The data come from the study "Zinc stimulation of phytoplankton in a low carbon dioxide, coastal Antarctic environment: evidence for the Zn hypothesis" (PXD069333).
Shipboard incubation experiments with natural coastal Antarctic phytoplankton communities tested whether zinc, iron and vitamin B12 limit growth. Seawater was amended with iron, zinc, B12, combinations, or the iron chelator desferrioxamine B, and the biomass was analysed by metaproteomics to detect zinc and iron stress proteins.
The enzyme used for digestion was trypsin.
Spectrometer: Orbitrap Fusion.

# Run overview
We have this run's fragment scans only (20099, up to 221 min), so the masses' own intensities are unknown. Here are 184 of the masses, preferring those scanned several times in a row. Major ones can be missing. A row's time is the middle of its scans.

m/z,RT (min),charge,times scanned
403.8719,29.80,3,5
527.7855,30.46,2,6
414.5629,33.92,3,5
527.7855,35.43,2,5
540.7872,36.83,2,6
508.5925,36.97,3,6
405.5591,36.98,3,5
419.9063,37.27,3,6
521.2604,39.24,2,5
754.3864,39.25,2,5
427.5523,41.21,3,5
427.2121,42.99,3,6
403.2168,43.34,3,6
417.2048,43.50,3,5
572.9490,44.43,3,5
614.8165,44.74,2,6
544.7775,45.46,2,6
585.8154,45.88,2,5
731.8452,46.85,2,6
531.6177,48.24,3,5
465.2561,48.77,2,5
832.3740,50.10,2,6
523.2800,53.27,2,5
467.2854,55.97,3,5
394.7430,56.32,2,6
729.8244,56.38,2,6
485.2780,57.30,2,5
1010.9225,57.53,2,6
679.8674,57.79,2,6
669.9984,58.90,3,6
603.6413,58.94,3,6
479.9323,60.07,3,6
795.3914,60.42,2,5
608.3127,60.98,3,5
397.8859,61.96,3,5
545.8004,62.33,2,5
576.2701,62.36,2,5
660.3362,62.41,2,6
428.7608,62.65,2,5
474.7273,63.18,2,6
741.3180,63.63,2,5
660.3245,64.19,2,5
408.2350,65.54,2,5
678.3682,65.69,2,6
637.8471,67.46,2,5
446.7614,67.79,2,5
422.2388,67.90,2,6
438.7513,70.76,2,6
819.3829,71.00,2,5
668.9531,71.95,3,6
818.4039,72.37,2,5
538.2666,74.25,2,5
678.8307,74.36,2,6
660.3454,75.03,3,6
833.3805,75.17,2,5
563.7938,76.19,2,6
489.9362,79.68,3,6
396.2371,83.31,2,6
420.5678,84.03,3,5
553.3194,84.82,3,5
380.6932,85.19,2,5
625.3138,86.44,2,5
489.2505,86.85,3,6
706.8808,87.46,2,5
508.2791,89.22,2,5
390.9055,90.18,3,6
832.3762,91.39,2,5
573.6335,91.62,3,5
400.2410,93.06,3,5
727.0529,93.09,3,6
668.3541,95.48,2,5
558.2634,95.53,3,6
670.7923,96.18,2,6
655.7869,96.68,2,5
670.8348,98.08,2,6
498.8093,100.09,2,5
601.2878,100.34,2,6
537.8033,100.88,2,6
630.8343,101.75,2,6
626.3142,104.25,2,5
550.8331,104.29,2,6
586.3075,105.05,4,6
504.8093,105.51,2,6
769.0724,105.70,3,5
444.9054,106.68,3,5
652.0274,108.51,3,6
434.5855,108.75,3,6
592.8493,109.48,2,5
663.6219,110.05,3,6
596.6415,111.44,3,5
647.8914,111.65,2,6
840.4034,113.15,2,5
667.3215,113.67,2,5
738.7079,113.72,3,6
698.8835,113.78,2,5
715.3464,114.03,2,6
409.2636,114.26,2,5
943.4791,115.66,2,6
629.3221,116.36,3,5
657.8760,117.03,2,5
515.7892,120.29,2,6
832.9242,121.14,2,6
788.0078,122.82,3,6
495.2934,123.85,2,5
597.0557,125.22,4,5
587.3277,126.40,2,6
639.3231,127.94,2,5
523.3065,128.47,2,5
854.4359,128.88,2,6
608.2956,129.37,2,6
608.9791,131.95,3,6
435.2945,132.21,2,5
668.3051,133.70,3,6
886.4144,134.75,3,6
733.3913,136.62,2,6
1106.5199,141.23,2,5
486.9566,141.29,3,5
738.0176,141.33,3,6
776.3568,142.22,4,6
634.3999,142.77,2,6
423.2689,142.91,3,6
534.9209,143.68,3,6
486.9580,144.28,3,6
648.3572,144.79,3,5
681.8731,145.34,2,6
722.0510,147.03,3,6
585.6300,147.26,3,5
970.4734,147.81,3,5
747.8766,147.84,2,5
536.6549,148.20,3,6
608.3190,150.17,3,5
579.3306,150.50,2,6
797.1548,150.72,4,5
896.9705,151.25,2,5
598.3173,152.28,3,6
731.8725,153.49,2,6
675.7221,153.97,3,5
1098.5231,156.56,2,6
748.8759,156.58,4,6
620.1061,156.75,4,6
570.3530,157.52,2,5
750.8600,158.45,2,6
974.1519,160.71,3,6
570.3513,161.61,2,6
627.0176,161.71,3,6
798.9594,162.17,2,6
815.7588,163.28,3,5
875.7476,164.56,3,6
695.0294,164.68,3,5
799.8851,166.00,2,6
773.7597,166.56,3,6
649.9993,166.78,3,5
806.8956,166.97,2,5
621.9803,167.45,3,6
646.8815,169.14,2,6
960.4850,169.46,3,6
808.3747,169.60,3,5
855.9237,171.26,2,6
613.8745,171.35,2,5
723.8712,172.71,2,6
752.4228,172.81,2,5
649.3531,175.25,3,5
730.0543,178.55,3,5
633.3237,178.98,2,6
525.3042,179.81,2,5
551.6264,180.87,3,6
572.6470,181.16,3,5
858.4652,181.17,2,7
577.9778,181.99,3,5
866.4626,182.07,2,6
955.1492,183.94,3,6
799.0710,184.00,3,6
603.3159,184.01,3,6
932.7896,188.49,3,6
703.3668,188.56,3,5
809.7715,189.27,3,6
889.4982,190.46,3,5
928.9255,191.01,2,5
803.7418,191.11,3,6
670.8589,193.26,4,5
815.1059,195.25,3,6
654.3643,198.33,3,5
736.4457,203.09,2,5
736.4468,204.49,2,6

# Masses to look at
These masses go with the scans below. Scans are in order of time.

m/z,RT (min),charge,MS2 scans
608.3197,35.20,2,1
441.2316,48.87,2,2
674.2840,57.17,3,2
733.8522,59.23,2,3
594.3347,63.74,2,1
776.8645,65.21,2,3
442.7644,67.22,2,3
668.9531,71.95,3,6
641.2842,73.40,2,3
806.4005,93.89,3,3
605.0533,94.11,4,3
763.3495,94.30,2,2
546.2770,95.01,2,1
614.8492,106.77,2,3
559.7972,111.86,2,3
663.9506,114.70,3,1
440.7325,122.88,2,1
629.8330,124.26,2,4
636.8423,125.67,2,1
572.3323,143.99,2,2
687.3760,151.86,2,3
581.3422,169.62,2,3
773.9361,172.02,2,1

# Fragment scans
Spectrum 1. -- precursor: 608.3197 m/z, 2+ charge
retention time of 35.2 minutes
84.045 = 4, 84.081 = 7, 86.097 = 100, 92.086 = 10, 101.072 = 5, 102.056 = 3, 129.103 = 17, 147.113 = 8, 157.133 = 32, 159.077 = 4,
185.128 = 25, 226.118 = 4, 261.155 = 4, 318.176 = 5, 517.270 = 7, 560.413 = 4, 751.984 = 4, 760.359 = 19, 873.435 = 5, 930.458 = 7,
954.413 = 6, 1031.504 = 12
Fragment annotation: [(147.11, "y1 +K"), (261.16, "y2 +N"), (318.18, "y3 +G"), (517.27, "y5 +AQ"), (760.36, "y7 +NE"), (873.44, "y8 +L"), (930.46, "y9 +G"), (1031.50, "y10 +T"), (185.13, "b2 +IA"), (129.10, "y1-H2O"), (157.13, "a2"), (159.08, "int. TG"), (84.05, "immonium E-H2O"), (84.08, "immonium K-NH3"), (86.10, "immonium L/I"), (101.07, "immonium Q"), (102.06, "immonium E")]
Sequence: IATGLNEAQGNK
Chance of being right: 99%
Competing matches: none close

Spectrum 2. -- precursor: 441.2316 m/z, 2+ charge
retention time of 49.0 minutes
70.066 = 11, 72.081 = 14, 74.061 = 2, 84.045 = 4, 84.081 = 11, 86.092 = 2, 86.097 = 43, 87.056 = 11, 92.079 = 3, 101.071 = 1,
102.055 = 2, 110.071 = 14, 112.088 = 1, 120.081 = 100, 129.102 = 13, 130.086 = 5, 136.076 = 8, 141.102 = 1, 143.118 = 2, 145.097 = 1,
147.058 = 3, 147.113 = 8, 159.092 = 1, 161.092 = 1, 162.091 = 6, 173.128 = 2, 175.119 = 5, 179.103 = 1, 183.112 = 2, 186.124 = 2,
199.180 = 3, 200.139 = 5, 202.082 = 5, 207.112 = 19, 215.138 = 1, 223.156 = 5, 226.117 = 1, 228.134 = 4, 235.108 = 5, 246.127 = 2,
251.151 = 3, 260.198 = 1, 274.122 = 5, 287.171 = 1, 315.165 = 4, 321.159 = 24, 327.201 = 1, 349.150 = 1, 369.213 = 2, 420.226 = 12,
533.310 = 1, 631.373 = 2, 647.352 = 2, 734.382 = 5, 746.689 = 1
Fragment annotation: [(147.11, "y1 +K"), (321.16, "y2 +C(pam)"), (420.23, "y3 +V"), (533.31, "y4 +L"), (647.35, "y5 +N"), (734.38, "y6 +S"), (235.11, "b2 +FS"), (349.15, "b3 +N"), (129.10, "y1-H2O"), (130.09, "y1-NH3"), (207.11, "a2"), (200.14, "int. NL-CO"), (202.08, "int. SN"), (228.13, "int. NL"), (246.13, "int. VC(pam)-CO"), (274.12, "int. VC(pam)"), (315.17, "int. SNL"), (327.20, "int. NLV"), (72.08, "immonium V"), (84.08, "immonium K-NH3"), (86.10, "immonium L/I"), (87.06, "immonium N"), (120.08, "immonium F")]
Sequence: FSNLVC(pam)K
Chance of being right: 75%
Competing matches: other (prob. 25%)

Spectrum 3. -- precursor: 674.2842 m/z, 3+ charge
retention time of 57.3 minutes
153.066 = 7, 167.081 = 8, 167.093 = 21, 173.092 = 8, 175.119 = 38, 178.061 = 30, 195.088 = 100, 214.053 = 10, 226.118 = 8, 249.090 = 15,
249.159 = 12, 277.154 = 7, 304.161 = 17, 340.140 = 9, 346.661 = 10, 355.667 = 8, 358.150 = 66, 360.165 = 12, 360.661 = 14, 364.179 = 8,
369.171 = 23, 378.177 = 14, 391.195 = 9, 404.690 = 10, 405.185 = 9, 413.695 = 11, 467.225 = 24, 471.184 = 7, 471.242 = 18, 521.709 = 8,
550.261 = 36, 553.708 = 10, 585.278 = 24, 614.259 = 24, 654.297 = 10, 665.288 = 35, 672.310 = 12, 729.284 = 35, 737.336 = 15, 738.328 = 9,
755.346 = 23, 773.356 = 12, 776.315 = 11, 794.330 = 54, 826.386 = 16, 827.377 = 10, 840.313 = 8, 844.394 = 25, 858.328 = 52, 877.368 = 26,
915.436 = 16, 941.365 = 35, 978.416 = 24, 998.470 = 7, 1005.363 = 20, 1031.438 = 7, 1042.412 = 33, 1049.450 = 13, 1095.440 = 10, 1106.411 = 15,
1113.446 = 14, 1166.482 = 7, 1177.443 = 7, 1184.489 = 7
Fragment annotation: [(175.12, "y1 +R"), (304.16, "y2 +E"), (467.23, "y3 +Y"), (614.26, "y4 +M(ox)"), (729.28, "y5 +D"), (858.33, "y6 +E"), (1005.36, "y7 +M(ox)"), (1106.41, "y8 +T"), (553.71, "y8^2+"), (1177.44, "y9 +A"), (195.09, "b2 +GH"), (358.15, "b3 +Y"), (585.28, "b5 +LN"), (672.31, "b6 +S"), (773.36, "b7 +T"), (844.39, "b8 +A"), (915.44, "b9 +A"), (550.26, "y4-CH4SO"), (665.29, "y5-CH4SO"), (794.33, "y6-CH4SO"), (840.31, "y6-H2O"), (941.37, "y7-CH4SO"), (1042.41, "y8-CH4SO"), (521.71, "y8-CH4SO^2+"), (1113.45, "y9-CH4SO"), (1184.49, "y10-CH4SO"), (340.14, "b3-H2O"), (654.30, "b6-H2O"), (755.35, "b7-H2O"), (378.18, "b7-H2O^2+"), (826.39, "b8-H2O"), (413.70, "b8-H2O^2+"), (998.47, "b10-H2O"), (167.09, "a2"), (173.09, "int. TA"), (249.09, "int. TM(ox)"), (249.16, "int. YL-CO"), (277.15, "int. YL"), (391.20, "int. YLN")]
Sequence: GHYLNSTAATM(ox)EDM(ox)YER
Chance of being right: 99%
Competing matches: none close

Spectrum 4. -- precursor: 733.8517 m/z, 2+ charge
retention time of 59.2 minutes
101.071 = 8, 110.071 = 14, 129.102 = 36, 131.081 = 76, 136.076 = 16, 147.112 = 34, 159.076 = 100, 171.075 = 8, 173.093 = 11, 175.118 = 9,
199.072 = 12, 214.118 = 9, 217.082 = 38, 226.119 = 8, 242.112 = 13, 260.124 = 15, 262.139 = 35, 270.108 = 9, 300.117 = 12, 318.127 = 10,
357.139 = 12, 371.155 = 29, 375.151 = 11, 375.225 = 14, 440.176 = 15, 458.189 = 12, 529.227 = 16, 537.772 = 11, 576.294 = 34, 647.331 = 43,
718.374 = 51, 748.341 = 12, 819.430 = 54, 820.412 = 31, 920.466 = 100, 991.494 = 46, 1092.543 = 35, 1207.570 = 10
Fragment annotation: [(147.11, "y1 +K"), (262.14, "y2 +D"), (375.23, "y3 +L"), (576.29, "y5 +SN"), (647.33, "y6 +A"), (718.37, "y7 +A"), (819.43, "y8 +T"), (920.47, "y9 +T"), (991.49, "y10 +A"), (1092.54, "y11 +T"), (1207.57, "y12 +D"), (159.08, "b2 +SA"), (260.12, "b3 +T"), (375.15, "b4 +D"), (129.10, "y1-H2O"), (537.77, "y11-H2O^2+"), (242.11, "b3-H2O"), (357.14, "b4-H2O"), (458.19, "b5-H2O"), (529.23, "b6-H2O"), (131.08, "a2"), (173.09, "int. AT"), (199.07, "int. TD-H2O"), (217.08, "int. TD"), (300.12, "int. TDT-H2O"), (318.13, "int. TDT")]
Sequence: SATDTATTAASNLDK
Chance of being right: 99%
Competing matches: none close

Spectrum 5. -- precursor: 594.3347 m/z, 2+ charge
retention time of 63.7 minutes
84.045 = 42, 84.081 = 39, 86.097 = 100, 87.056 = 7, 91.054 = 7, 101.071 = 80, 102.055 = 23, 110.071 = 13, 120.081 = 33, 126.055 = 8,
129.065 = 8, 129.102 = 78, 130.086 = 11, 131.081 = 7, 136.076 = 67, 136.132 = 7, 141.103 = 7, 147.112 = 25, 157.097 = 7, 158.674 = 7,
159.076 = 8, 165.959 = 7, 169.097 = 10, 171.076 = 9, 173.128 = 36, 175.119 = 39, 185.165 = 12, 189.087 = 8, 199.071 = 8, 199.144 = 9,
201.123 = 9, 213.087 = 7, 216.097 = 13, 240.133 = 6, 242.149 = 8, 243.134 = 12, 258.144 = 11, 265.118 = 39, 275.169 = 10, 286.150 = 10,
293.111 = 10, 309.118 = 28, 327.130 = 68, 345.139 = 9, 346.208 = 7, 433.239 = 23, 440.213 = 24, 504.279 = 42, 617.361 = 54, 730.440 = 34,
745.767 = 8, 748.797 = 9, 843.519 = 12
Fragment annotation: [(147.11, "y1 +K"), (275.17, "y2 +Q"), (346.21, "y3 +A"), (433.24, "y4 +S"), (504.28, "y5 +A"), (617.36, "y6 +I"), (730.44, "y7 +I"), (843.52, "y8 +L"), (345.14, "b3 +ESQ"), (129.10, "y1-H2O"), (130.09, "y1-NH3"), (258.14, "y2-NH3"), (199.07, "b2-H2O"), (327.13, "b3-H2O"), (440.21, "b4-H2O"), (102.06, "a1"), (189.09, "a2"), (131.08, "int. AS-CO"), (159.08, "int. AS"), (216.10, "int. SQ"), (242.15, "int. QL"), (84.05, "immonium E-H2O"), (84.08, "immonium K-NH3"), (86.10, "immonium L/I"), (101.07, "immonium Q")]
Sequence: ESQLIIASAQK
Chance of being right: 99%
Competing matches: none close

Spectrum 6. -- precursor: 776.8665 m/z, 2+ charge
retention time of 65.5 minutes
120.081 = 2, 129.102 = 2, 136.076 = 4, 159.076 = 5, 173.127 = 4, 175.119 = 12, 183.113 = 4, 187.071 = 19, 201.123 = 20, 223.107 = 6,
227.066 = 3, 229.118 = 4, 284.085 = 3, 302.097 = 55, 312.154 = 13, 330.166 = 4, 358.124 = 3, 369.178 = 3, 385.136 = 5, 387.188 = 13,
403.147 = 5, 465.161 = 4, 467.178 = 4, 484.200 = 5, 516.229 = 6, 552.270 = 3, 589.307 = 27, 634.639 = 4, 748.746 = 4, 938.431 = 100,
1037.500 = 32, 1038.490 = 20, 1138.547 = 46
Fragment annotation: [(175.12, "y1 +R"), (589.31, "y5"), (938.43, "y8 +YGE"), (1037.50, "y9 +V"), (1138.55, "y10 +T"), (187.07, "b2 +GE"), (302.10, "b3 +D"), (516.23, "b5 +IT"), (284.09, "b3-H2O"), (159.08, "a2"), (173.13, "int. TV-CO"), (183.11, "int. TV-H2O"), (201.12, "int. TV"), (229.12, "int. DI"), (312.15, "int. DIT-H2O"), (330.17, "int. DIT"), (136.08, "immonium Y")]
Sequence: GEDITVYGEGQQTR
Chance of being right: 99%
Competing matches: none close

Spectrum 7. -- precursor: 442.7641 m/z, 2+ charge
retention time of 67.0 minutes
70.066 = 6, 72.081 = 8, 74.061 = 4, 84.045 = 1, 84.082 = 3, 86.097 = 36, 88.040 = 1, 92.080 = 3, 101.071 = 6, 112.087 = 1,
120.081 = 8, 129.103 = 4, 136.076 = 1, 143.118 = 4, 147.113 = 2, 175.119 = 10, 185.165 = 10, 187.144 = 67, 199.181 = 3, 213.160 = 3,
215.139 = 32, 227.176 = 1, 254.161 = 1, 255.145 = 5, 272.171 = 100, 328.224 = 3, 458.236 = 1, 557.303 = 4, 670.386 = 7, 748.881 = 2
Fragment annotation: no ion series assigned
Sequence: unassigned

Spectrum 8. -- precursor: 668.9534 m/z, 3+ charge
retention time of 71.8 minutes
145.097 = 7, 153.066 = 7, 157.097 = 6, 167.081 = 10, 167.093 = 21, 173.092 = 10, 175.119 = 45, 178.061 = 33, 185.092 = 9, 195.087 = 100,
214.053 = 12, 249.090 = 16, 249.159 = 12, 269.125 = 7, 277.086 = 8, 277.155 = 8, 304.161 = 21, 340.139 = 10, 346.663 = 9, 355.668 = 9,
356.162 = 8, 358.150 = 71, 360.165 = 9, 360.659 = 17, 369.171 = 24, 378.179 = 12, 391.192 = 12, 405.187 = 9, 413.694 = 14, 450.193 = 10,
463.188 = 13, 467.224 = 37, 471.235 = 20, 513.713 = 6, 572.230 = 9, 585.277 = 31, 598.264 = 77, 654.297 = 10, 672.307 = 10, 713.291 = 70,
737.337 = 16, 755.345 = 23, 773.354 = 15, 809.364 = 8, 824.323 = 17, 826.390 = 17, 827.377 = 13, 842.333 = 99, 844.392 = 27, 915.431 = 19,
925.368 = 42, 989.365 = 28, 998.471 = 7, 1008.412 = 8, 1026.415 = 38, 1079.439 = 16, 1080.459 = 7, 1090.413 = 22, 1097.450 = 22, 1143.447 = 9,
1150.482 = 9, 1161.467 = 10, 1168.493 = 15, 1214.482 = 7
Against scan 3, the neutral mass is about 15.99 Da lighter. The peaks in common include scan 3's b5, b6, b7, b8, b9, y1, y2 and y3. Shifted by that mass: scan 3's y4 to 598.26, y5 to 713.29, y6 to 842.33, y7 to 989.37, y8 to 1090.41.
Fragment annotation: [(175.12, "y1 +R"), (304.16, "y2 +E"), (467.22, "y3 +Y"), (598.26, "y4 +M"), (713.29, "y5 +D"), (842.33, "y6 +E"), (989.37, "y7 +M(ox)"), (1090.41, "y8 +T"), (195.09, "b2 +GH"), (358.15, "b3 +Y"), (471.24, "b4 +L"), (585.28, "b5 +N"), (672.31, "b6 +S"), (773.35, "b7 +T"), (844.39, "b8 +A"), (915.43, "b9 +A"), (450.19, "y3-NH3"), (824.32, "y6-H2O"), (925.37, "y7-CH4SO"), (1026.42, "y8-CH4SO"), (1097.45, "y9-CH4SO"), (1143.45, "y9-H2O"), (572.23, "y9-H2O^2+"), (1168.49, "y10-CH4SO"), (1214.48, "y10-H2O"), (340.14, "b3-H2O"), (654.30, "b6-H2O"), (755.35, "b7-H2O"), (378.18, "b7-H2O^2+"), (826.39, "b8-H2O"), (413.69, "b8-H2O^2+"), (998.47, "b10-H2O"), (167.09, "a2"), (145.10, "int. TA-CO"), (173.09, "int. TA"), (249.09, "int. TM(ox)"), (249.16, "int. YL-CO"), (277.09, "int. M(ox)E"), (277.16, "int. YL")]
Sequence: GHYLNSTAATM(ox)EDMYER
Chance of being right: 99%
Competing matches: none close

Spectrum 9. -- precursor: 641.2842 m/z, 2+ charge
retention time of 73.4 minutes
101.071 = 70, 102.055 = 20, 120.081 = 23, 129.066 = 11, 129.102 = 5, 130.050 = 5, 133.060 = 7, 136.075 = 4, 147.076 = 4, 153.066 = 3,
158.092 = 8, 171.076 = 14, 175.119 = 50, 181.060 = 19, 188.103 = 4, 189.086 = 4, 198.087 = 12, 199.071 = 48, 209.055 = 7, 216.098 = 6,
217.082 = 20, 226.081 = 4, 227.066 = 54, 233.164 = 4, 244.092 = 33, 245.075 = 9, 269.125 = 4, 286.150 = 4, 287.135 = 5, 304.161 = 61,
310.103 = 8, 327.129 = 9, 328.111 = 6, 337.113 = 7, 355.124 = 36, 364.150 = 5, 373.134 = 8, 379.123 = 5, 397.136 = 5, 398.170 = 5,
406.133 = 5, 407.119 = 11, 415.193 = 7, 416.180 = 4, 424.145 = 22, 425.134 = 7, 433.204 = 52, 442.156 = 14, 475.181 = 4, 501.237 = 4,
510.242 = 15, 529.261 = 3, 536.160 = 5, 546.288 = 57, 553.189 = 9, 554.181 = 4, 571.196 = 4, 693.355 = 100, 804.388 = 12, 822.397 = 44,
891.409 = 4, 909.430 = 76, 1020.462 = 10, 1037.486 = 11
Fragment annotation: [(175.12, "y1 +R"), (304.16, "y2 +E"), (433.20, "y3 +E"), (546.29, "y4 +L"), (693.36, "y5 +F"), (822.40, "y6 +E"), (909.43, "y7 +S"), (1037.49, "y8 +Q"), (245.08, "b2 +ED"), (373.13, "b3 +Q"), (158.09, "y1-NH3"), (286.15, "y2-H2O"), (287.14, "y2-NH3"), (415.19, "y3-H2O"), (416.18, "y3-NH3"), (529.26, "y4-NH3"), (804.39, "y6-H2O"), (1020.46, "y8-NH3"), (510.24, "y8-H2O^2+"), (227.07, "b2-H2O"), (355.12, "b3-H2O"), (442.16, "b4-H2O"), (571.20, "b5-H2O"), (102.06, "a1"), (217.08, "a2"), (188.10, "int. QS-CO"), (198.09, "int. QS-H2O"), (216.10, "int. QS"), (244.09, "int. DQ"), (364.15, "int. SEF"), (101.07, "immonium Q"), (120.08, "immonium F")]
Sequence: EDQSEFLEER
Chance of being right: 99%
Competing matches: none close

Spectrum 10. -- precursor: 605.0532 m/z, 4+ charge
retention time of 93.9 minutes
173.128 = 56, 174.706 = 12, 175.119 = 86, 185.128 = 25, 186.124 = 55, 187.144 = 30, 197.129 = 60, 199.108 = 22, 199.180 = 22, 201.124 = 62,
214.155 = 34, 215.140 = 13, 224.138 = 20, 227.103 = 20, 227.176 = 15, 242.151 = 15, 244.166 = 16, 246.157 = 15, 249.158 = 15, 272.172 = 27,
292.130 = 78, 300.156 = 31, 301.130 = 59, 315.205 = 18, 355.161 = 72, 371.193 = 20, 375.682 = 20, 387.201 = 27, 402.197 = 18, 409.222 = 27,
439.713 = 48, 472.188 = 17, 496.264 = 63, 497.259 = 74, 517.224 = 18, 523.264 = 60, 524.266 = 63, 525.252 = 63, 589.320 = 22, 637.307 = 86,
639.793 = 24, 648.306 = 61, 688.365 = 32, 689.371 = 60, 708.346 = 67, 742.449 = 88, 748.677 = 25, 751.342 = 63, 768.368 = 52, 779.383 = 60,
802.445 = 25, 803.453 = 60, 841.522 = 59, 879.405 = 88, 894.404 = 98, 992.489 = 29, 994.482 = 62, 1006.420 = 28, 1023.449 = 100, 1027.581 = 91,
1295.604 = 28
Fragment annotation: [(175.12, "y1 +R"), (246.16, "y2 +A"), (409.22, "y3 +Y"), (523.26, "y4 +N"), (637.31, "y5 +N"), (708.35, "y6 +A"), (779.38, "y7 +A"), (894.40, "y8 +D"), (1023.45, "y9 +E"), (1295.60, "y12 +SGK"), (648.31, "y12^2+"), (242.15, "b2 +QL"), (768.37, "b6"), (1006.42, "y9-NH3"), (639.79, "y12-NH3^2+"), (224.14, "b2-H2O"), (387.20, "b3-H2O"), (524.27, "b4-H2O"), (525.25, "b4-NH3"), (751.34, "b6-NH3"), (375.68, "b6-H2O^2+"), (879.41, "b7-NH3"), (439.71, "b7-H2O^2+"), (992.49, "b8-NH3"), (689.37, "b12-NH3^2+"), (214.16, "a2"), (173.13, "int. IS-CO"), (186.12, "int. GK"), (199.11, "int. PE-CO"), (199.18, "int. LI-CO"), (201.12, "int. IS"), (227.10, "int. PE"), (227.18, "int. LI"), (301.13, "int. YH"), (355.16, "int. PEQ"), (371.19, "int. EQL"), (402.20, "int. SGKE")]
Sequence: QLYHPEQLISGKEDAANNYAR
Chance of being right: 50%
Competing matches: QLYHPEQIISGKEDAANNYAR (prob. 50%)
Leucine and isoleucine cannot be told apart here.

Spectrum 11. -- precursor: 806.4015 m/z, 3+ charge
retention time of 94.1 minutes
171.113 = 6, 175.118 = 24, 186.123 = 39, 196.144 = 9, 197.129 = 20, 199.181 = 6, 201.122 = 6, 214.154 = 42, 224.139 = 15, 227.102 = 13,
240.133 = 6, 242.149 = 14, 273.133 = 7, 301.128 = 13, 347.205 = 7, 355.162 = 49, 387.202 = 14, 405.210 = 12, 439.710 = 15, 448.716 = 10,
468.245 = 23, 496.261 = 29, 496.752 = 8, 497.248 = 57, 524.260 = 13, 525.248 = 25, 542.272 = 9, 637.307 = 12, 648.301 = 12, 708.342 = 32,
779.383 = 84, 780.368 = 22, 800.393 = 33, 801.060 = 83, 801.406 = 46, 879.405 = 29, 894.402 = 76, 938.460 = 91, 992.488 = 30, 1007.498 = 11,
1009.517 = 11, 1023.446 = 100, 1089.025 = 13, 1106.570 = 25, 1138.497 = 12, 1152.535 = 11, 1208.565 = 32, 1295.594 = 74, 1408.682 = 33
Fragment annotation: [(175.12, "y1 +R"), (637.31, "y5"), (708.34, "y6 +A"), (779.38, "y7 +A"), (894.40, "y8 +D"), (1023.45, "y9 +E"), (1208.57, "y11 +GK"), (1295.59, "y12 +S"), (648.30, "y12^2+"), (1408.68, "y13 +I"), (938.46, "y17^2+"), (242.15, "b2 +QL"), (405.21, "b3 +Y"), (542.27, "b4 +H"), (448.72, "b7^2+ +PEQ"), (1009.52, "b8 +L"), (224.14, "b2-H2O"), (387.20, "b3-H2O"), (524.26, "b4-H2O"), (525.25, "b4-NH3"), (879.41, "b7-NH3"), (439.71, "b7-H2O^2+"), (992.49, "b8-NH3"), (214.15, "a2"), (800.39, "p-H2O^3+"), (186.12, "int. GK"), (201.12, "int. IS"), (227.10, "int. PE"), (273.13, "int. YH-CO"), (301.13, "int. YH"), (355.16, "int. PEQ"), (468.25, "int. PEQL")]
Sequence: QLYHPEQLISGKEDAANNYAR
Chance of being right: 50%
Competing matches: QLYHPEQIISGKEDAANNYAR (prob. 50%)
Leucine and isoleucine cannot be told apart here.

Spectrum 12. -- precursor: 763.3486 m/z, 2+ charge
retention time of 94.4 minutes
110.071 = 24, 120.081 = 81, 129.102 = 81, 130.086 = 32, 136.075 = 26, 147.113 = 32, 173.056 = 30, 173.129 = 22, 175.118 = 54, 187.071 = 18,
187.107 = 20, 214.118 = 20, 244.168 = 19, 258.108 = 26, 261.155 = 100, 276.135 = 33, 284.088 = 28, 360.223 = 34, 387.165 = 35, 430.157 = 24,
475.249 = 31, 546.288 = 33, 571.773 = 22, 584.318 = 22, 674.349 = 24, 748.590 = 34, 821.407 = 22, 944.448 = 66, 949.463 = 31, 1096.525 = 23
Fragment annotation: [(147.11, "y1 +K"), (261.16, "y2 +N"), (360.22, "y3 +V"), (475.25, "y4 +D"), (546.29, "y5 +A"), (674.35, "y6 +Q"), (821.41, "y7 +F"), (949.46, "y8 +Q"), (1096.53, "y9 +F"), (173.06, "b2 +DG"), (430.16, "b4 +EQ"), (129.10, "y1-H2O"), (130.09, "y1-NH3"), (284.09, "b3-H2O"), (187.07, "int. GE"), (214.12, "int. VN"), (258.11, "int. EQ"), (276.14, "int. QF"), (120.08, "immonium F")]
Sequence: DGEQFQFQADVNK
Chance of being right: 99%
Competing matches: none close

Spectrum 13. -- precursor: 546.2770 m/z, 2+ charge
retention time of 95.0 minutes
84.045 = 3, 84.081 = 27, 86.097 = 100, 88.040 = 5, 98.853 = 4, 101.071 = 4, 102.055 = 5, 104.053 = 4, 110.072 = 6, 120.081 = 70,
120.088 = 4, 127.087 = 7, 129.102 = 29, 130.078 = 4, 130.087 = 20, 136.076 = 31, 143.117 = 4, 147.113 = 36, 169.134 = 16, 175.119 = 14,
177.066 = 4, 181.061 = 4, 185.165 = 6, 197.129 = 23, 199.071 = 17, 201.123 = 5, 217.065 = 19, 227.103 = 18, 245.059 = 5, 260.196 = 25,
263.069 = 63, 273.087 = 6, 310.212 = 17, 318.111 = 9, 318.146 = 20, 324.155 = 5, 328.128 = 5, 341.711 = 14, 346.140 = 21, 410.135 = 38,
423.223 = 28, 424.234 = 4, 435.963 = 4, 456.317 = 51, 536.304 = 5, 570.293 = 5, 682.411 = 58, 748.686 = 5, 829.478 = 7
Fragment annotation: [(147.11, "y1 +K"), (260.20, "y2 +I"), (456.32, "y4 +PV"), (682.41, "y6 +PE"), (341.71, "y6^2+"), (829.48, "y7 +F"), (263.07, "b2 +M(ox)D"), (410.14, "b3 +F"), (129.10, "y1-H2O"), (130.09, "y1-NH3"), (199.07, "b2-CH4SO"), (245.06, "b2-H2O"), (346.14, "b3-CH4SO"), (169.13, "int. PV-CO"), (197.13, "int. PV"), (227.10, "int. PE"), (310.21, "int. PVI"), (324.16, "int. PEP"), (423.22, "int. PEPV"), (536.30, "int. PEPVI"), (84.05, "immonium E-H2O"), (84.08, "immonium K-NH3"), (86.10, "immonium L/I"), (88.04, "immonium D"), (102.06, "immonium E"), (104.05, "immonium M"), (120.08, "immonium F")]
Sequence: M(ox)DFPEPVIK
Chance of being right: 99%
Competing matches: none close

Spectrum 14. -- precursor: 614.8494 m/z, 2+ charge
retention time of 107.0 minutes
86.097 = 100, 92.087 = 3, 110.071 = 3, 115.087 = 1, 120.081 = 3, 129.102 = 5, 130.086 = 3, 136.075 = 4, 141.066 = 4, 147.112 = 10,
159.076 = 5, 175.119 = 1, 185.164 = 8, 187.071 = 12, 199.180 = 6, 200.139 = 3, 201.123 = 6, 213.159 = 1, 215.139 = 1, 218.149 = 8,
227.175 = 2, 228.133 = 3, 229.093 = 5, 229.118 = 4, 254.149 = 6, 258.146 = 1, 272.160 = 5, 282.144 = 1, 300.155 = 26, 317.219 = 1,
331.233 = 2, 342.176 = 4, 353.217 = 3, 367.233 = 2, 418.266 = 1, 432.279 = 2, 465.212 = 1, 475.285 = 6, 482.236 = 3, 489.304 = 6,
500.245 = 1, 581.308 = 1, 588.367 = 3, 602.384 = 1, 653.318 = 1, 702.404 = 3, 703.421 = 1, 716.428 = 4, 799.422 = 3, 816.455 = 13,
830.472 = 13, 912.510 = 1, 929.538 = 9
Fragment annotation: [(147.11, "y1 +K"), (218.15, "y2 +A"), (331.23, "y3 +I"), (432.28, "y4 +T"), (489.30, "y5 +G"), (602.38, "y6 +L"), (716.43, "y7 +N"), (830.47, "y8 +N"), (929.54, "y9 +V"), (187.07, "b2 +AD"), (300.16, "b3 +L"), (129.10, "y1-H2O"), (130.09, "y1-NH3"), (200.14, "y2-H2O"), (201.12, "y2-NH3"), (912.51, "y9-NH3"), (282.14, "b3-H2O"), (159.08, "a2"), (272.16, "a3"), (185.16, "int. LV-CO"), (213.16, "int. LV"), (215.14, "int. TI"), (228.13, "int. NL"), (229.09, "int. NN"), (229.12, "int. DL"), (342.18, "int. NNL"), (86.10, "immonium L/I")]
Sequence: ADLVNNLGTIAK
Chance of being right: 50%
Competing matches: ADLINNLGTVAK (prob. 35%); other (prob. 15%)

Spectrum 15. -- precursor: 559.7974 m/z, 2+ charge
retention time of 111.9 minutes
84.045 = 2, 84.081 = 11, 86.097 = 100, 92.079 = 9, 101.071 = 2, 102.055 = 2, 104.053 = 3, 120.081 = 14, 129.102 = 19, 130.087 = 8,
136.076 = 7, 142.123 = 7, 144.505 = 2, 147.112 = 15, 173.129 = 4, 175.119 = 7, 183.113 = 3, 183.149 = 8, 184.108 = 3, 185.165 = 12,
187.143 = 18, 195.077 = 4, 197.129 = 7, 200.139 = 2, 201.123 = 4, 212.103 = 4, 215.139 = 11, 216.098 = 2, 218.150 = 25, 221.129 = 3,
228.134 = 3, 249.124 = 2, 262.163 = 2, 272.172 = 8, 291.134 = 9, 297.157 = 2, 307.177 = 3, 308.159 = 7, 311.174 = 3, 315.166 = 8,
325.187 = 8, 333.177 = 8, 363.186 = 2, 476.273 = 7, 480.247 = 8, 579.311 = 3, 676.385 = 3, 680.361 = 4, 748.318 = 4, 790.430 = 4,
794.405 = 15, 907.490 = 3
Fragment annotation: [(147.11, "y1 +K"), (218.15, "y2 +A"), (333.18, "y3 +D"), (480.25, "y4 +F"), (579.31, "y5 +V"), (680.36, "y6 +T"), (794.41, "y7 +N"), (907.49, "y8 +I"), (212.10, "b2 +NP"), (325.19, "b3 +I"), (129.10, "y1-H2O"), (130.09, "y1-NH3"), (200.14, "y2-H2O"), (201.12, "y2-NH3"), (315.17, "y3-H2O"), (195.08, "b2-NH3"), (307.18, "b3-H2O"), (308.16, "b3-NH3"), (184.11, "a2"), (216.10, "int. NT"), (228.13, "int. IN"), (84.08, "immonium K-NH3"), (86.10, "immonium L/I"), (120.08, "immonium F")]
Sequence: NPINTVFDAK
Chance of being right: 50%
Competing matches: NPLNTVFDAK (prob. 50%)
Leucine and isoleucine cannot be told apart here.

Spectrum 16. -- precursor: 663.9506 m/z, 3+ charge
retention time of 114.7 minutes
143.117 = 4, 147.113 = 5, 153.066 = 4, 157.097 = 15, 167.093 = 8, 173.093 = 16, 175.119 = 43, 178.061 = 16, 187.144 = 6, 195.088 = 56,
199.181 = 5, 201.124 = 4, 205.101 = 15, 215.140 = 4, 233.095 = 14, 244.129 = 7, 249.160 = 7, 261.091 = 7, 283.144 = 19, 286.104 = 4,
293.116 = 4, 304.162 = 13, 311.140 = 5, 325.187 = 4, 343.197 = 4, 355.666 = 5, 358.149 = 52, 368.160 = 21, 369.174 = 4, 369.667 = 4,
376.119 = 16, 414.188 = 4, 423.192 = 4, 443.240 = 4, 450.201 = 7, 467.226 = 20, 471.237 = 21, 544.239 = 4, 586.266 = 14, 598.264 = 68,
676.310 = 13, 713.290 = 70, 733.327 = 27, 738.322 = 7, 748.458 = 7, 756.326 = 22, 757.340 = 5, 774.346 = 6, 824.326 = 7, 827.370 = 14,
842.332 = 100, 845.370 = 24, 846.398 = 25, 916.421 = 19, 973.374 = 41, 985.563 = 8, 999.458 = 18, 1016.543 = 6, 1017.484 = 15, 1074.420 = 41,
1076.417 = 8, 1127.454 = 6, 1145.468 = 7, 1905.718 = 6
Compared with scan 8, this peptide measures about 15.01 Da lighter. Shared peaks include that scan's b3, b4, y1, y2, y3, y4, y5 and y6.
Fragment annotation: [(175.12, "y1 +R"), (304.16, "y2 +E"), (467.23, "y3 +Y"), (598.26, "y4 +M"), (713.29, "y5 +D"), (842.33, "y6 +E"), (973.37, "y7 +M"), (1074.42, "y8 +T"), (1145.47, "y9 +A"), (195.09, "b2 +GH"), (358.15, "b3 +Y"), (471.24, "b4 +L"), (586.27, "b5 +N(deam)"), (774.35, "b7 +ST"), (845.37, "b8 +A"), (423.19, "b8^2+"), (916.42, "b9 +A"), (450.20, "y3-NH3"), (824.33, "y6-H2O"), (1127.45, "y9-H2O"), (756.33, "b7-H2O"), (827.37, "b8-H2O"), (414.19, "b8-H2O^2+"), (999.46, "b10-H2O"), (167.09, "a2"), (443.24, "a4"), (173.09, "int. TA"), (205.10, "int. TM-CO"), (233.10, "int. TM"), (244.13, "int. TAA"), (261.09, "int. ME"), (376.12, "int. MED")]
Sequence: GHYLN(deam)STAATMEDMYER
Chance of being right: 99%
Competing matches: none close

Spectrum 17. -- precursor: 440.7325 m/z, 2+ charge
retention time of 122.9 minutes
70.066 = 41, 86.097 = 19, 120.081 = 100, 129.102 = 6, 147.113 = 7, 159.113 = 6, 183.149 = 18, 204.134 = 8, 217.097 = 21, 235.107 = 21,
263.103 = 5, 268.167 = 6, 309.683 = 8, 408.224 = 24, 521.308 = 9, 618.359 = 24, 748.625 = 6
Fragment annotation: [(147.11, "y1 +K"), (204.13, "y2 +G"), (408.22, "y4 +GF"), (521.31, "y5 +L"), (618.36, "y6 +P"), (309.68, "y6^2+"), (263.10, "b2 +FD"), (129.10, "y1-H2O"), (235.11, "a2"), (268.17, "int. PLG"), (70.07, "immonium P"), (86.10, "immonium L/I"), (120.08, "immonium F")]
Sequence: FDPLGFGK
Chance of being right: 99%
Competing matches: none close

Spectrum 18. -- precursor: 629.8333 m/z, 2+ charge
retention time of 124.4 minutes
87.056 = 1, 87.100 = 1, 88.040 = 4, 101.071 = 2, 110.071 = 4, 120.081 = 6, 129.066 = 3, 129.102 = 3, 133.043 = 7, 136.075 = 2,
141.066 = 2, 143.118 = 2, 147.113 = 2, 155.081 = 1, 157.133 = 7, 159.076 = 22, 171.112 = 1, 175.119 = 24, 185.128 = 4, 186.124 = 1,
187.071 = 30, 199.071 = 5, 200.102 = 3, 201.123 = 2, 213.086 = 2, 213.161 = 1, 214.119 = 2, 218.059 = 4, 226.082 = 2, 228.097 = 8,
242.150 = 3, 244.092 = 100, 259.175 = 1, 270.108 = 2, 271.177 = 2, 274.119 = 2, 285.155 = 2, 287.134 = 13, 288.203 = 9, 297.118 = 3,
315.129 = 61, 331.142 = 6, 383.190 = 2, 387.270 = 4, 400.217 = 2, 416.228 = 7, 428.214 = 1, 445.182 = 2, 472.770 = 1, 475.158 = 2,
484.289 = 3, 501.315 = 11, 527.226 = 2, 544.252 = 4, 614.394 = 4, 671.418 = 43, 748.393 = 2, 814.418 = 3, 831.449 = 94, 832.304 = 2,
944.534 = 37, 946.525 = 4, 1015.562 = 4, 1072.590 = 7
Fragment annotation: [(175.12, "y1 +R"), (288.20, "y2 +L"), (387.27, "y3 +V"), (501.32, "y4 +N"), (614.39, "y5 +L"), (671.42, "y6 +G"), (831.45, "y7 +C(cam)"), (416.23, "y7^2+"), (944.53, "y8 +I"), (472.77, "y8^2+"), (1015.56, "y9 +A"), (1072.59, "y10 +G"), (187.07, "b2 +DA"), (244.09, "b3 +G"), (315.13, "b4 +A"), (428.21, "b5 +I"), (271.18, "y2-NH3"), (484.29, "y4-NH3"), (814.42, "y7-NH3"), (226.08, "b3-H2O"), (297.12, "b4-H2O"), (88.04, "a1"), (159.08, "a2"), (287.13, "a4"), (400.22, "a5"), (101.07, "int. AG-CO"), (129.07, "int. AG"), (143.12, "int. GL-CO"), (157.13, "int. AI-CO"), (171.11, "int. GL"), (185.13, "int. AI"), (186.12, "int. NV-CO"), (200.10, "int. AGA"), (213.16, "int. VL"), (214.12, "int. NV"), (218.06, "int. C(cam)G"), (242.15, "int. GAI"), (274.12, "int. IC(cam)"), (285.16, "int. GLN"), (331.14, "int. IC(cam)G"), (445.18, "int. C(cam)GLN"), (87.06, "immonium N"), (133.04, "immonium C(cam)")]
Sequence: DAGAIC(cam)GLNVLR
Chance of being right: 99%
Competing matches: none close

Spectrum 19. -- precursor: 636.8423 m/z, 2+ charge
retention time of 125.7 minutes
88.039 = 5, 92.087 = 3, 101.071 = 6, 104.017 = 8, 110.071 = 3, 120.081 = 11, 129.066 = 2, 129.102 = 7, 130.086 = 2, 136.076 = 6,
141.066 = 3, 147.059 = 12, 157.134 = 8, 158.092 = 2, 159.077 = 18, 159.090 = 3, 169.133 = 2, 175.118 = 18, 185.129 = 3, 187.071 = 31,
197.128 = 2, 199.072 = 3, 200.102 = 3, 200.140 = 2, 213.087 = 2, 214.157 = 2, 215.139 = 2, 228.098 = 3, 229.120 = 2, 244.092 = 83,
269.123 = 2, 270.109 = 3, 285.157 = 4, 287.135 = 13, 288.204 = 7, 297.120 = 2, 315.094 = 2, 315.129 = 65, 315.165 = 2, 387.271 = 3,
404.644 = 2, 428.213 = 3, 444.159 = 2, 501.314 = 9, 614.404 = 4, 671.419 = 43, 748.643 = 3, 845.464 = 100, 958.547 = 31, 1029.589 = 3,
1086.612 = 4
Relative to scan 18, this peptide measures about 14.02 Da heavier. Recurring here: that scan's b3, b4, b5, y1, y2, y3, y4 and y6. Shifted by that mass: scan 18's y7 to 845.46, y8 to 958.55, y9 to 1029.59, y10 to 1086.61.
Fragment annotation: [(175.12, "y1 +R"), (288.20, "y2 +L"), (387.27, "y3 +V"), (501.31, "y4 +N"), (671.42, "y6 +GL"), (845.46, "y7 +C(pam)"), (958.55, "y8 +I"), (1029.59, "y9 +A"), (1086.61, "y10 +G"), (187.07, "b2 +DA"), (244.09, "b3 +G"), (315.13, "b4 +A"), (428.21, "b5 +I"), (158.09, "y1-NH3"), (297.12, "b4-H2O"), (88.04, "a1"), (159.08, "a2"), (287.14, "a4"), (101.07, "int. AG-CO"), (129.07, "int. AG"), (157.13, "int. AI-CO"), (185.13, "int. AI"), (200.10, "int. AGA"), (285.16, "int. GLN")]
Sequence: DAGAIC(pam)GLNVLR
Chance of being right: 90%
Competing matches: none close

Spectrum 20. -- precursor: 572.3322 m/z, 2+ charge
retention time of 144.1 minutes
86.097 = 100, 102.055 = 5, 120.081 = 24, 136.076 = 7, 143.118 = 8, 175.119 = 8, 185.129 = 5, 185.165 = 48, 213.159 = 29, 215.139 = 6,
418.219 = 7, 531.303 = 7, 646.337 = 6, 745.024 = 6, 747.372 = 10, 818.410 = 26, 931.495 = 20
Fragment annotation: [(175.12, "y1 +R"), (418.22, "y3 +WG"), (531.30, "y4 +I"), (646.34, "y5 +D"), (747.37, "y6 +T"), (818.41, "y7 +A"), (931.50, "y8 +I"), (213.16, "b2 +VL"), (185.17, "a2"), (185.13, "int. IA"), (86.10, "immonium L/I")]
Sequence: VLIATDIWGR
Chance of being right: 90%
Competing matches: VLIATDLWGR (prob. 10%)
Leucine and isoleucine cannot be told apart here.

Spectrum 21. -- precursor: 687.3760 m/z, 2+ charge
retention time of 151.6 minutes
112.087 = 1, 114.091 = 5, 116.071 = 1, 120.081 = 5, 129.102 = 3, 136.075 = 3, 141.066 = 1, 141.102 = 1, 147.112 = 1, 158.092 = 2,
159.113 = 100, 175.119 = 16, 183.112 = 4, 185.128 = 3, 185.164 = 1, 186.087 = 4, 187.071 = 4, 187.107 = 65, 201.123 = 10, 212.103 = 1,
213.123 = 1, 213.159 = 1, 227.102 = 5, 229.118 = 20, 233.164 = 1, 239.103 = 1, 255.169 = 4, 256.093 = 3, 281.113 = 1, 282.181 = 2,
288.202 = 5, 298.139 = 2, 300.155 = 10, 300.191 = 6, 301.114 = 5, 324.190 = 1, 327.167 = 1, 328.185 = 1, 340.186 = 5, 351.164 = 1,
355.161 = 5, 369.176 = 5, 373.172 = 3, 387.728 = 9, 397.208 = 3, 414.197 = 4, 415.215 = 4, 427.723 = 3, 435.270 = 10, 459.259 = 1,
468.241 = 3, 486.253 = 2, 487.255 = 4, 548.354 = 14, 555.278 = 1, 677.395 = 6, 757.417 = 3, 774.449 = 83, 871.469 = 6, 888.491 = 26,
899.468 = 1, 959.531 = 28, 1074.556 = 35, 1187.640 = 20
Fragment annotation: [(175.12, "y1 +R"), (288.20, "y2 +I"), (435.27, "y3 +F"), (548.35, "y4 +L"), (677.40, "y5 +E"), (774.45, "y6 +P"), (387.73, "y6^2+"), (888.49, "y7 +N"), (959.53, "y8 +A"), (1074.56, "y9 +D"), (1187.64, "y10 +L"), (187.11, "b2 +SV"), (300.19, "b3 +L"), (415.22, "b4 +D"), (486.25, "b5 +A"), (158.09, "y1-NH3"), (757.42, "y6-NH3"), (871.47, "y7-NH3"), (282.18, "b3-H2O"), (397.21, "b4-H2O"), (468.24, "b5-H2O"), (159.11, "a2"), (185.16, "int. VL-CO"), (186.09, "int. AN"), (187.07, "int. DA"), (201.12, "int. LD-CO"), (212.10, "int. NP"), (213.16, "int. VL"), (227.10, "int. PE"), (229.12, "int. LD"), (300.16, "int. LDA"), (301.11, "int. DAN"), (328.19, "int. VLD"), (340.19, "int. PEL"), (414.20, "int. LDAN"), (487.26, "int. PELF"), (112.09, "immonium R-NH3"), (120.08, "immonium F")]
Sequence: SVLDANPELFIR
Chance of being right: 99%
Competing matches: none close

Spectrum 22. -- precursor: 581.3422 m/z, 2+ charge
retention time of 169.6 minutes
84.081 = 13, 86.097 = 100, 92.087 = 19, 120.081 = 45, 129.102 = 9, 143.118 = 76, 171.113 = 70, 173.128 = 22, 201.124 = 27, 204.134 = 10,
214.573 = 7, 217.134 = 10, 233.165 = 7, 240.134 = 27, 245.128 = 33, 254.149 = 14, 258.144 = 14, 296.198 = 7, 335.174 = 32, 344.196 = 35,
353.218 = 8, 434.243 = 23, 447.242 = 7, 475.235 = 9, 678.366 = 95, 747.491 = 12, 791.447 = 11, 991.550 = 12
Fragment annotation: [(204.13, "y2 +GK"), (335.17, "y3 +M"), (434.24, "y4 +V"), (678.37, "y6 +PF"), (791.45, "y7 +L"), (171.11, "b2 +VA"), (258.14, "b3 +S"), (129.10, "y1-H2O"), (240.13, "b3-H2O"), (353.22, "b4-H2O"), (143.12, "a2"), (173.13, "int. SL-CO"), (201.12, "int. SL"), (217.13, "int. PF-CO"), (245.13, "int. PF"), (344.20, "int. PFV"), (475.24, "int. PFVM"), (84.08, "immonium K-NH3"), (86.10, "immonium L/I"), (120.08, "immonium F")]
Sequence: VASLLPFVMGK
Chance of being right: 99%
Competing matches: none close

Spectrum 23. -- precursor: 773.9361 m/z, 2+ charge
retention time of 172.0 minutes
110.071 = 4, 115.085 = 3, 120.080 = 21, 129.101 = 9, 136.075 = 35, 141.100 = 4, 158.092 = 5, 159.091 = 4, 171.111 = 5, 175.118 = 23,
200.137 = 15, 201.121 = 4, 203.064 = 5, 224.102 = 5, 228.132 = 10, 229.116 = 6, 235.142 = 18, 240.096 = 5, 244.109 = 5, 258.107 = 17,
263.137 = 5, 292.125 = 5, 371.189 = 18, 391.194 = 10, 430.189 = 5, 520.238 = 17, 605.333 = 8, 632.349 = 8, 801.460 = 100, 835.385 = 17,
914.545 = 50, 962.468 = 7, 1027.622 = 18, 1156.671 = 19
Fragment annotation: [(175.12, "y1 +R"), (605.33, "y5"), (801.46, "y7 +PV"), (914.55, "y8 +I"), (1027.62, "y9 +I"), (1156.67, "y10 +E"), (263.14, "b2 +VY"), (391.19, "b3 +Q"), (520.24, "b4 +E"), (158.09, "y1-NH3"), (235.14, "a2"), (240.10, "int. QE-H2O"), (258.11, "int. QE"), (292.13, "int. YQ"), (371.19, "int. QEI"), (136.08, "immonium Y")]
Sequence: VYQEIIPVSMLVR
Chance of being right: 99%
Competing matches: none close

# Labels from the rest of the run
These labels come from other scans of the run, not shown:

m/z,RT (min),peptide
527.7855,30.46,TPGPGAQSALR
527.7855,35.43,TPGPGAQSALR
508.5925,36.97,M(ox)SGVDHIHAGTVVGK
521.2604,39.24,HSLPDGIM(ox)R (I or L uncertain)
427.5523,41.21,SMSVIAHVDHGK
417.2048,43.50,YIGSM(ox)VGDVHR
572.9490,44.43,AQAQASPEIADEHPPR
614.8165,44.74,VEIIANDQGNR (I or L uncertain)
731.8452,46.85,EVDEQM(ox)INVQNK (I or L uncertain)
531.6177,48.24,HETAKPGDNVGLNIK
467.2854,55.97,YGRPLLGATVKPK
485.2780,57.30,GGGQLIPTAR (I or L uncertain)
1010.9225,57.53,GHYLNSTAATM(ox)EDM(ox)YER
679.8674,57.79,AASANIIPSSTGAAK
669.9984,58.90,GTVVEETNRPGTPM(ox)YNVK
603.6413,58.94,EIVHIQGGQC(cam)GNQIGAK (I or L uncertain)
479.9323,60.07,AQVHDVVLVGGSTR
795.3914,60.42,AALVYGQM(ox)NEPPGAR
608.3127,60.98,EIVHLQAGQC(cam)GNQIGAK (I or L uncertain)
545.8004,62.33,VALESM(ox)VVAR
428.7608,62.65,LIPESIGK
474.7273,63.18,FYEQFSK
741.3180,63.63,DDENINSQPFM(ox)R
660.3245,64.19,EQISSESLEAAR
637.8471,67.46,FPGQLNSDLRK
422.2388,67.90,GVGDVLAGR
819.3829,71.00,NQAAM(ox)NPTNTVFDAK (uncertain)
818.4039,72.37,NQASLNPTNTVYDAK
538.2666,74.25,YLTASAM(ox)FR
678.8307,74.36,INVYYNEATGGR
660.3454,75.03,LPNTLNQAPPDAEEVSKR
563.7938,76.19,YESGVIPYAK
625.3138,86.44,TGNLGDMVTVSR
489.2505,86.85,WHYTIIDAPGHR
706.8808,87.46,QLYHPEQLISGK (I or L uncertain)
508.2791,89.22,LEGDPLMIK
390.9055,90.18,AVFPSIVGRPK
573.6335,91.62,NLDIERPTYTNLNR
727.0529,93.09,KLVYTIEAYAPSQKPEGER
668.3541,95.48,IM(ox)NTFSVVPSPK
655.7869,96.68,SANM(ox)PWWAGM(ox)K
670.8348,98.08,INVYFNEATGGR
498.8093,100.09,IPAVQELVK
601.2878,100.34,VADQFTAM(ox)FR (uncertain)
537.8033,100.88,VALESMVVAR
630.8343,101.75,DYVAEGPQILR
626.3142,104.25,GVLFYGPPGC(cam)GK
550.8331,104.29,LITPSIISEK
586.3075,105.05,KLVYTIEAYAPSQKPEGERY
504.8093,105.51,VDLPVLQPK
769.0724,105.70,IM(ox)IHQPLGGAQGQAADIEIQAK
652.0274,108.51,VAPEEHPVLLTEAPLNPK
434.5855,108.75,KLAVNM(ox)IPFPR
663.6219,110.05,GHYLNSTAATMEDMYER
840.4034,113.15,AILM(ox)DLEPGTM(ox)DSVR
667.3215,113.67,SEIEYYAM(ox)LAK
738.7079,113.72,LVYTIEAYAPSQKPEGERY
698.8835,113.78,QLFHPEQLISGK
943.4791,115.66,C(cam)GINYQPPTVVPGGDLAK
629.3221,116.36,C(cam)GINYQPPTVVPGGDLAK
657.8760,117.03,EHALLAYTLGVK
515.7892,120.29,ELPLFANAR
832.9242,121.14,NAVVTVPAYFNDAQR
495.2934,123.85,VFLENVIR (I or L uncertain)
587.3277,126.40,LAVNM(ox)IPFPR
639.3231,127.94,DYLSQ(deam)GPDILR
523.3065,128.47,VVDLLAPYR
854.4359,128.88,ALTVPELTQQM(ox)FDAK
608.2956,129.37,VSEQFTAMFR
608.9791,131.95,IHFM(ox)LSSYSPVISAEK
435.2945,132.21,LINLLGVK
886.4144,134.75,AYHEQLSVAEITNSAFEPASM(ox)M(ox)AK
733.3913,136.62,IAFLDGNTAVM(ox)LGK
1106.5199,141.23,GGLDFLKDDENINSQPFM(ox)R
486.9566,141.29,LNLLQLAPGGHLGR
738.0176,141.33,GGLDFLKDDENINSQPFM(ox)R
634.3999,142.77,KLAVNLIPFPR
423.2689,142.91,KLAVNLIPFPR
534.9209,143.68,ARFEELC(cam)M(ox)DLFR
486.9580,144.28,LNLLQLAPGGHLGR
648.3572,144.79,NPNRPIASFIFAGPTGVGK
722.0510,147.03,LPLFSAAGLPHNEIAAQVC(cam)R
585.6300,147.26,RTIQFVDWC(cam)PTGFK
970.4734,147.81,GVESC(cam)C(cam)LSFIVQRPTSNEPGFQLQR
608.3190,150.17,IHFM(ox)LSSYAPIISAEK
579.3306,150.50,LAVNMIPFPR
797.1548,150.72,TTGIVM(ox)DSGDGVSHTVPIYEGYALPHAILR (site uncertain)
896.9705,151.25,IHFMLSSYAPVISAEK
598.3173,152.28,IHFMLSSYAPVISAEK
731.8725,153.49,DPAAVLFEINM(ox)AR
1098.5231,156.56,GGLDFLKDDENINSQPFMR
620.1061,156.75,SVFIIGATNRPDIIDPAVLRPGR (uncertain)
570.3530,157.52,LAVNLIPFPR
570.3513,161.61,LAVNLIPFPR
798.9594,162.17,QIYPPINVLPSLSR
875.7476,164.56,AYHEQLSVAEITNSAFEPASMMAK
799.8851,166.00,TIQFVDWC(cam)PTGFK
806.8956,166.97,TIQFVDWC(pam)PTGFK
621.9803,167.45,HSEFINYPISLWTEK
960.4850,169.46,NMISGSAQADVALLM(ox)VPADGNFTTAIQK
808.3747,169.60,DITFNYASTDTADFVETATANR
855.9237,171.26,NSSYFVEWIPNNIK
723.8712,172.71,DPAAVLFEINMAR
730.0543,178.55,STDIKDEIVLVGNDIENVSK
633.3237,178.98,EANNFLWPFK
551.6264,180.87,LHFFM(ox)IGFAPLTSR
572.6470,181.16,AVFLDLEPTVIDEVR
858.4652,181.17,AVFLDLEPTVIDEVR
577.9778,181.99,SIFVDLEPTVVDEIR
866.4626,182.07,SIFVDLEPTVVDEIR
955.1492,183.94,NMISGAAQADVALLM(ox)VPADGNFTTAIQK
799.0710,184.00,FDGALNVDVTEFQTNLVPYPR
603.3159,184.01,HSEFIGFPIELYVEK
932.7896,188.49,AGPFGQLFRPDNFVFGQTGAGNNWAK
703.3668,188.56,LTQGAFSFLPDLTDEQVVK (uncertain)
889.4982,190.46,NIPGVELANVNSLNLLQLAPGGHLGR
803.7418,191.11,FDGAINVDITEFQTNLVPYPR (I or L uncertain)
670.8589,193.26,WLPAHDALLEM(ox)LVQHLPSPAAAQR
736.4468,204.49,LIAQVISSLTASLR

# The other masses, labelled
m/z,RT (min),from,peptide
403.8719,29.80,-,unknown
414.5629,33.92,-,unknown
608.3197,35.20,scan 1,IATGLNEAQGNK
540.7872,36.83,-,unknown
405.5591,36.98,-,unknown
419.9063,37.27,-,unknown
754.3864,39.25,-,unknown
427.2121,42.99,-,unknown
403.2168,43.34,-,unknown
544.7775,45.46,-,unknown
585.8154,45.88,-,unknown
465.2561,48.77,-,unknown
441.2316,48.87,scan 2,FSNLVC(pam)K (uncertain)
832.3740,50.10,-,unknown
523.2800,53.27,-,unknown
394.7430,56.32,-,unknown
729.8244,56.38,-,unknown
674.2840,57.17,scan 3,GHYLNSTAATM(ox)EDM(ox)YER
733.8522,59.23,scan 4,SATDTATTAASNLDK
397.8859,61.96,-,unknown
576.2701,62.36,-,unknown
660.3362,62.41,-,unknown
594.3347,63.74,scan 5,ESQLIIASAQK
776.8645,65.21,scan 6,GEDITVYGEGQQTR
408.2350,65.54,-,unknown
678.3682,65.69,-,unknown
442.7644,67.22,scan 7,unknown
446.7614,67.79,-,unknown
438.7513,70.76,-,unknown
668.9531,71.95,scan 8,GHYLNSTAATM(ox)EDMYER
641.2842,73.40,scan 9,EDQSEFLEER
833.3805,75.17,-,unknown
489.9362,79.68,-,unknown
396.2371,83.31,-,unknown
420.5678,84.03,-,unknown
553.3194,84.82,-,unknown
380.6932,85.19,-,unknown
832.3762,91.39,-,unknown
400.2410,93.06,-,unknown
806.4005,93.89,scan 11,QLYHPEQLISGKEDAANNYAR (I or L uncertain)
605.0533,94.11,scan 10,QLYHPEQLISGKEDAANNYAR (I or L uncertain)
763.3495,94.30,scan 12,DGEQFQFQADVNK
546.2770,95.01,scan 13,M(ox)DFPEPVIK
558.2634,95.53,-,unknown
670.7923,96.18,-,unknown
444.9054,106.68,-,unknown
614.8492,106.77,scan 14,ADLVNNLGTIAK (uncertain)
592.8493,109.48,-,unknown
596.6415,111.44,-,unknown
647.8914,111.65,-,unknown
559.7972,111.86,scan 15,NPINTVFDAK (I or L uncertain)
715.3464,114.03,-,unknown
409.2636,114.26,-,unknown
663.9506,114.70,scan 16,GHYLN(deam)STAATMEDMYER
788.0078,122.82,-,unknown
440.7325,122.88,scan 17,FDPLGFGK
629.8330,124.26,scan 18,DAGAIC(cam)GLNVLR
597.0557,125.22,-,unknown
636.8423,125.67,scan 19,DAGAIC(pam)GLNVLR
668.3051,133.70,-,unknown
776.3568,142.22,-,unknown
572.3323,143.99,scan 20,VLIATDIWGR
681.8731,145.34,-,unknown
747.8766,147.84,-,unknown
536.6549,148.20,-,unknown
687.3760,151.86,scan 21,SVLDANPELFIR
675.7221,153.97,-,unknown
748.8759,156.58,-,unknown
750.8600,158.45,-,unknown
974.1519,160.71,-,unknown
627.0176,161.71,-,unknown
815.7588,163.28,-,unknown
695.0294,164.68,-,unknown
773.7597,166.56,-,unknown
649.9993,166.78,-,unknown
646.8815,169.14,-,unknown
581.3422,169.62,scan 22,VASLLPFVMGK
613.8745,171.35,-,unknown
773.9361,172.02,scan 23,VYQEIIPVSMLVR
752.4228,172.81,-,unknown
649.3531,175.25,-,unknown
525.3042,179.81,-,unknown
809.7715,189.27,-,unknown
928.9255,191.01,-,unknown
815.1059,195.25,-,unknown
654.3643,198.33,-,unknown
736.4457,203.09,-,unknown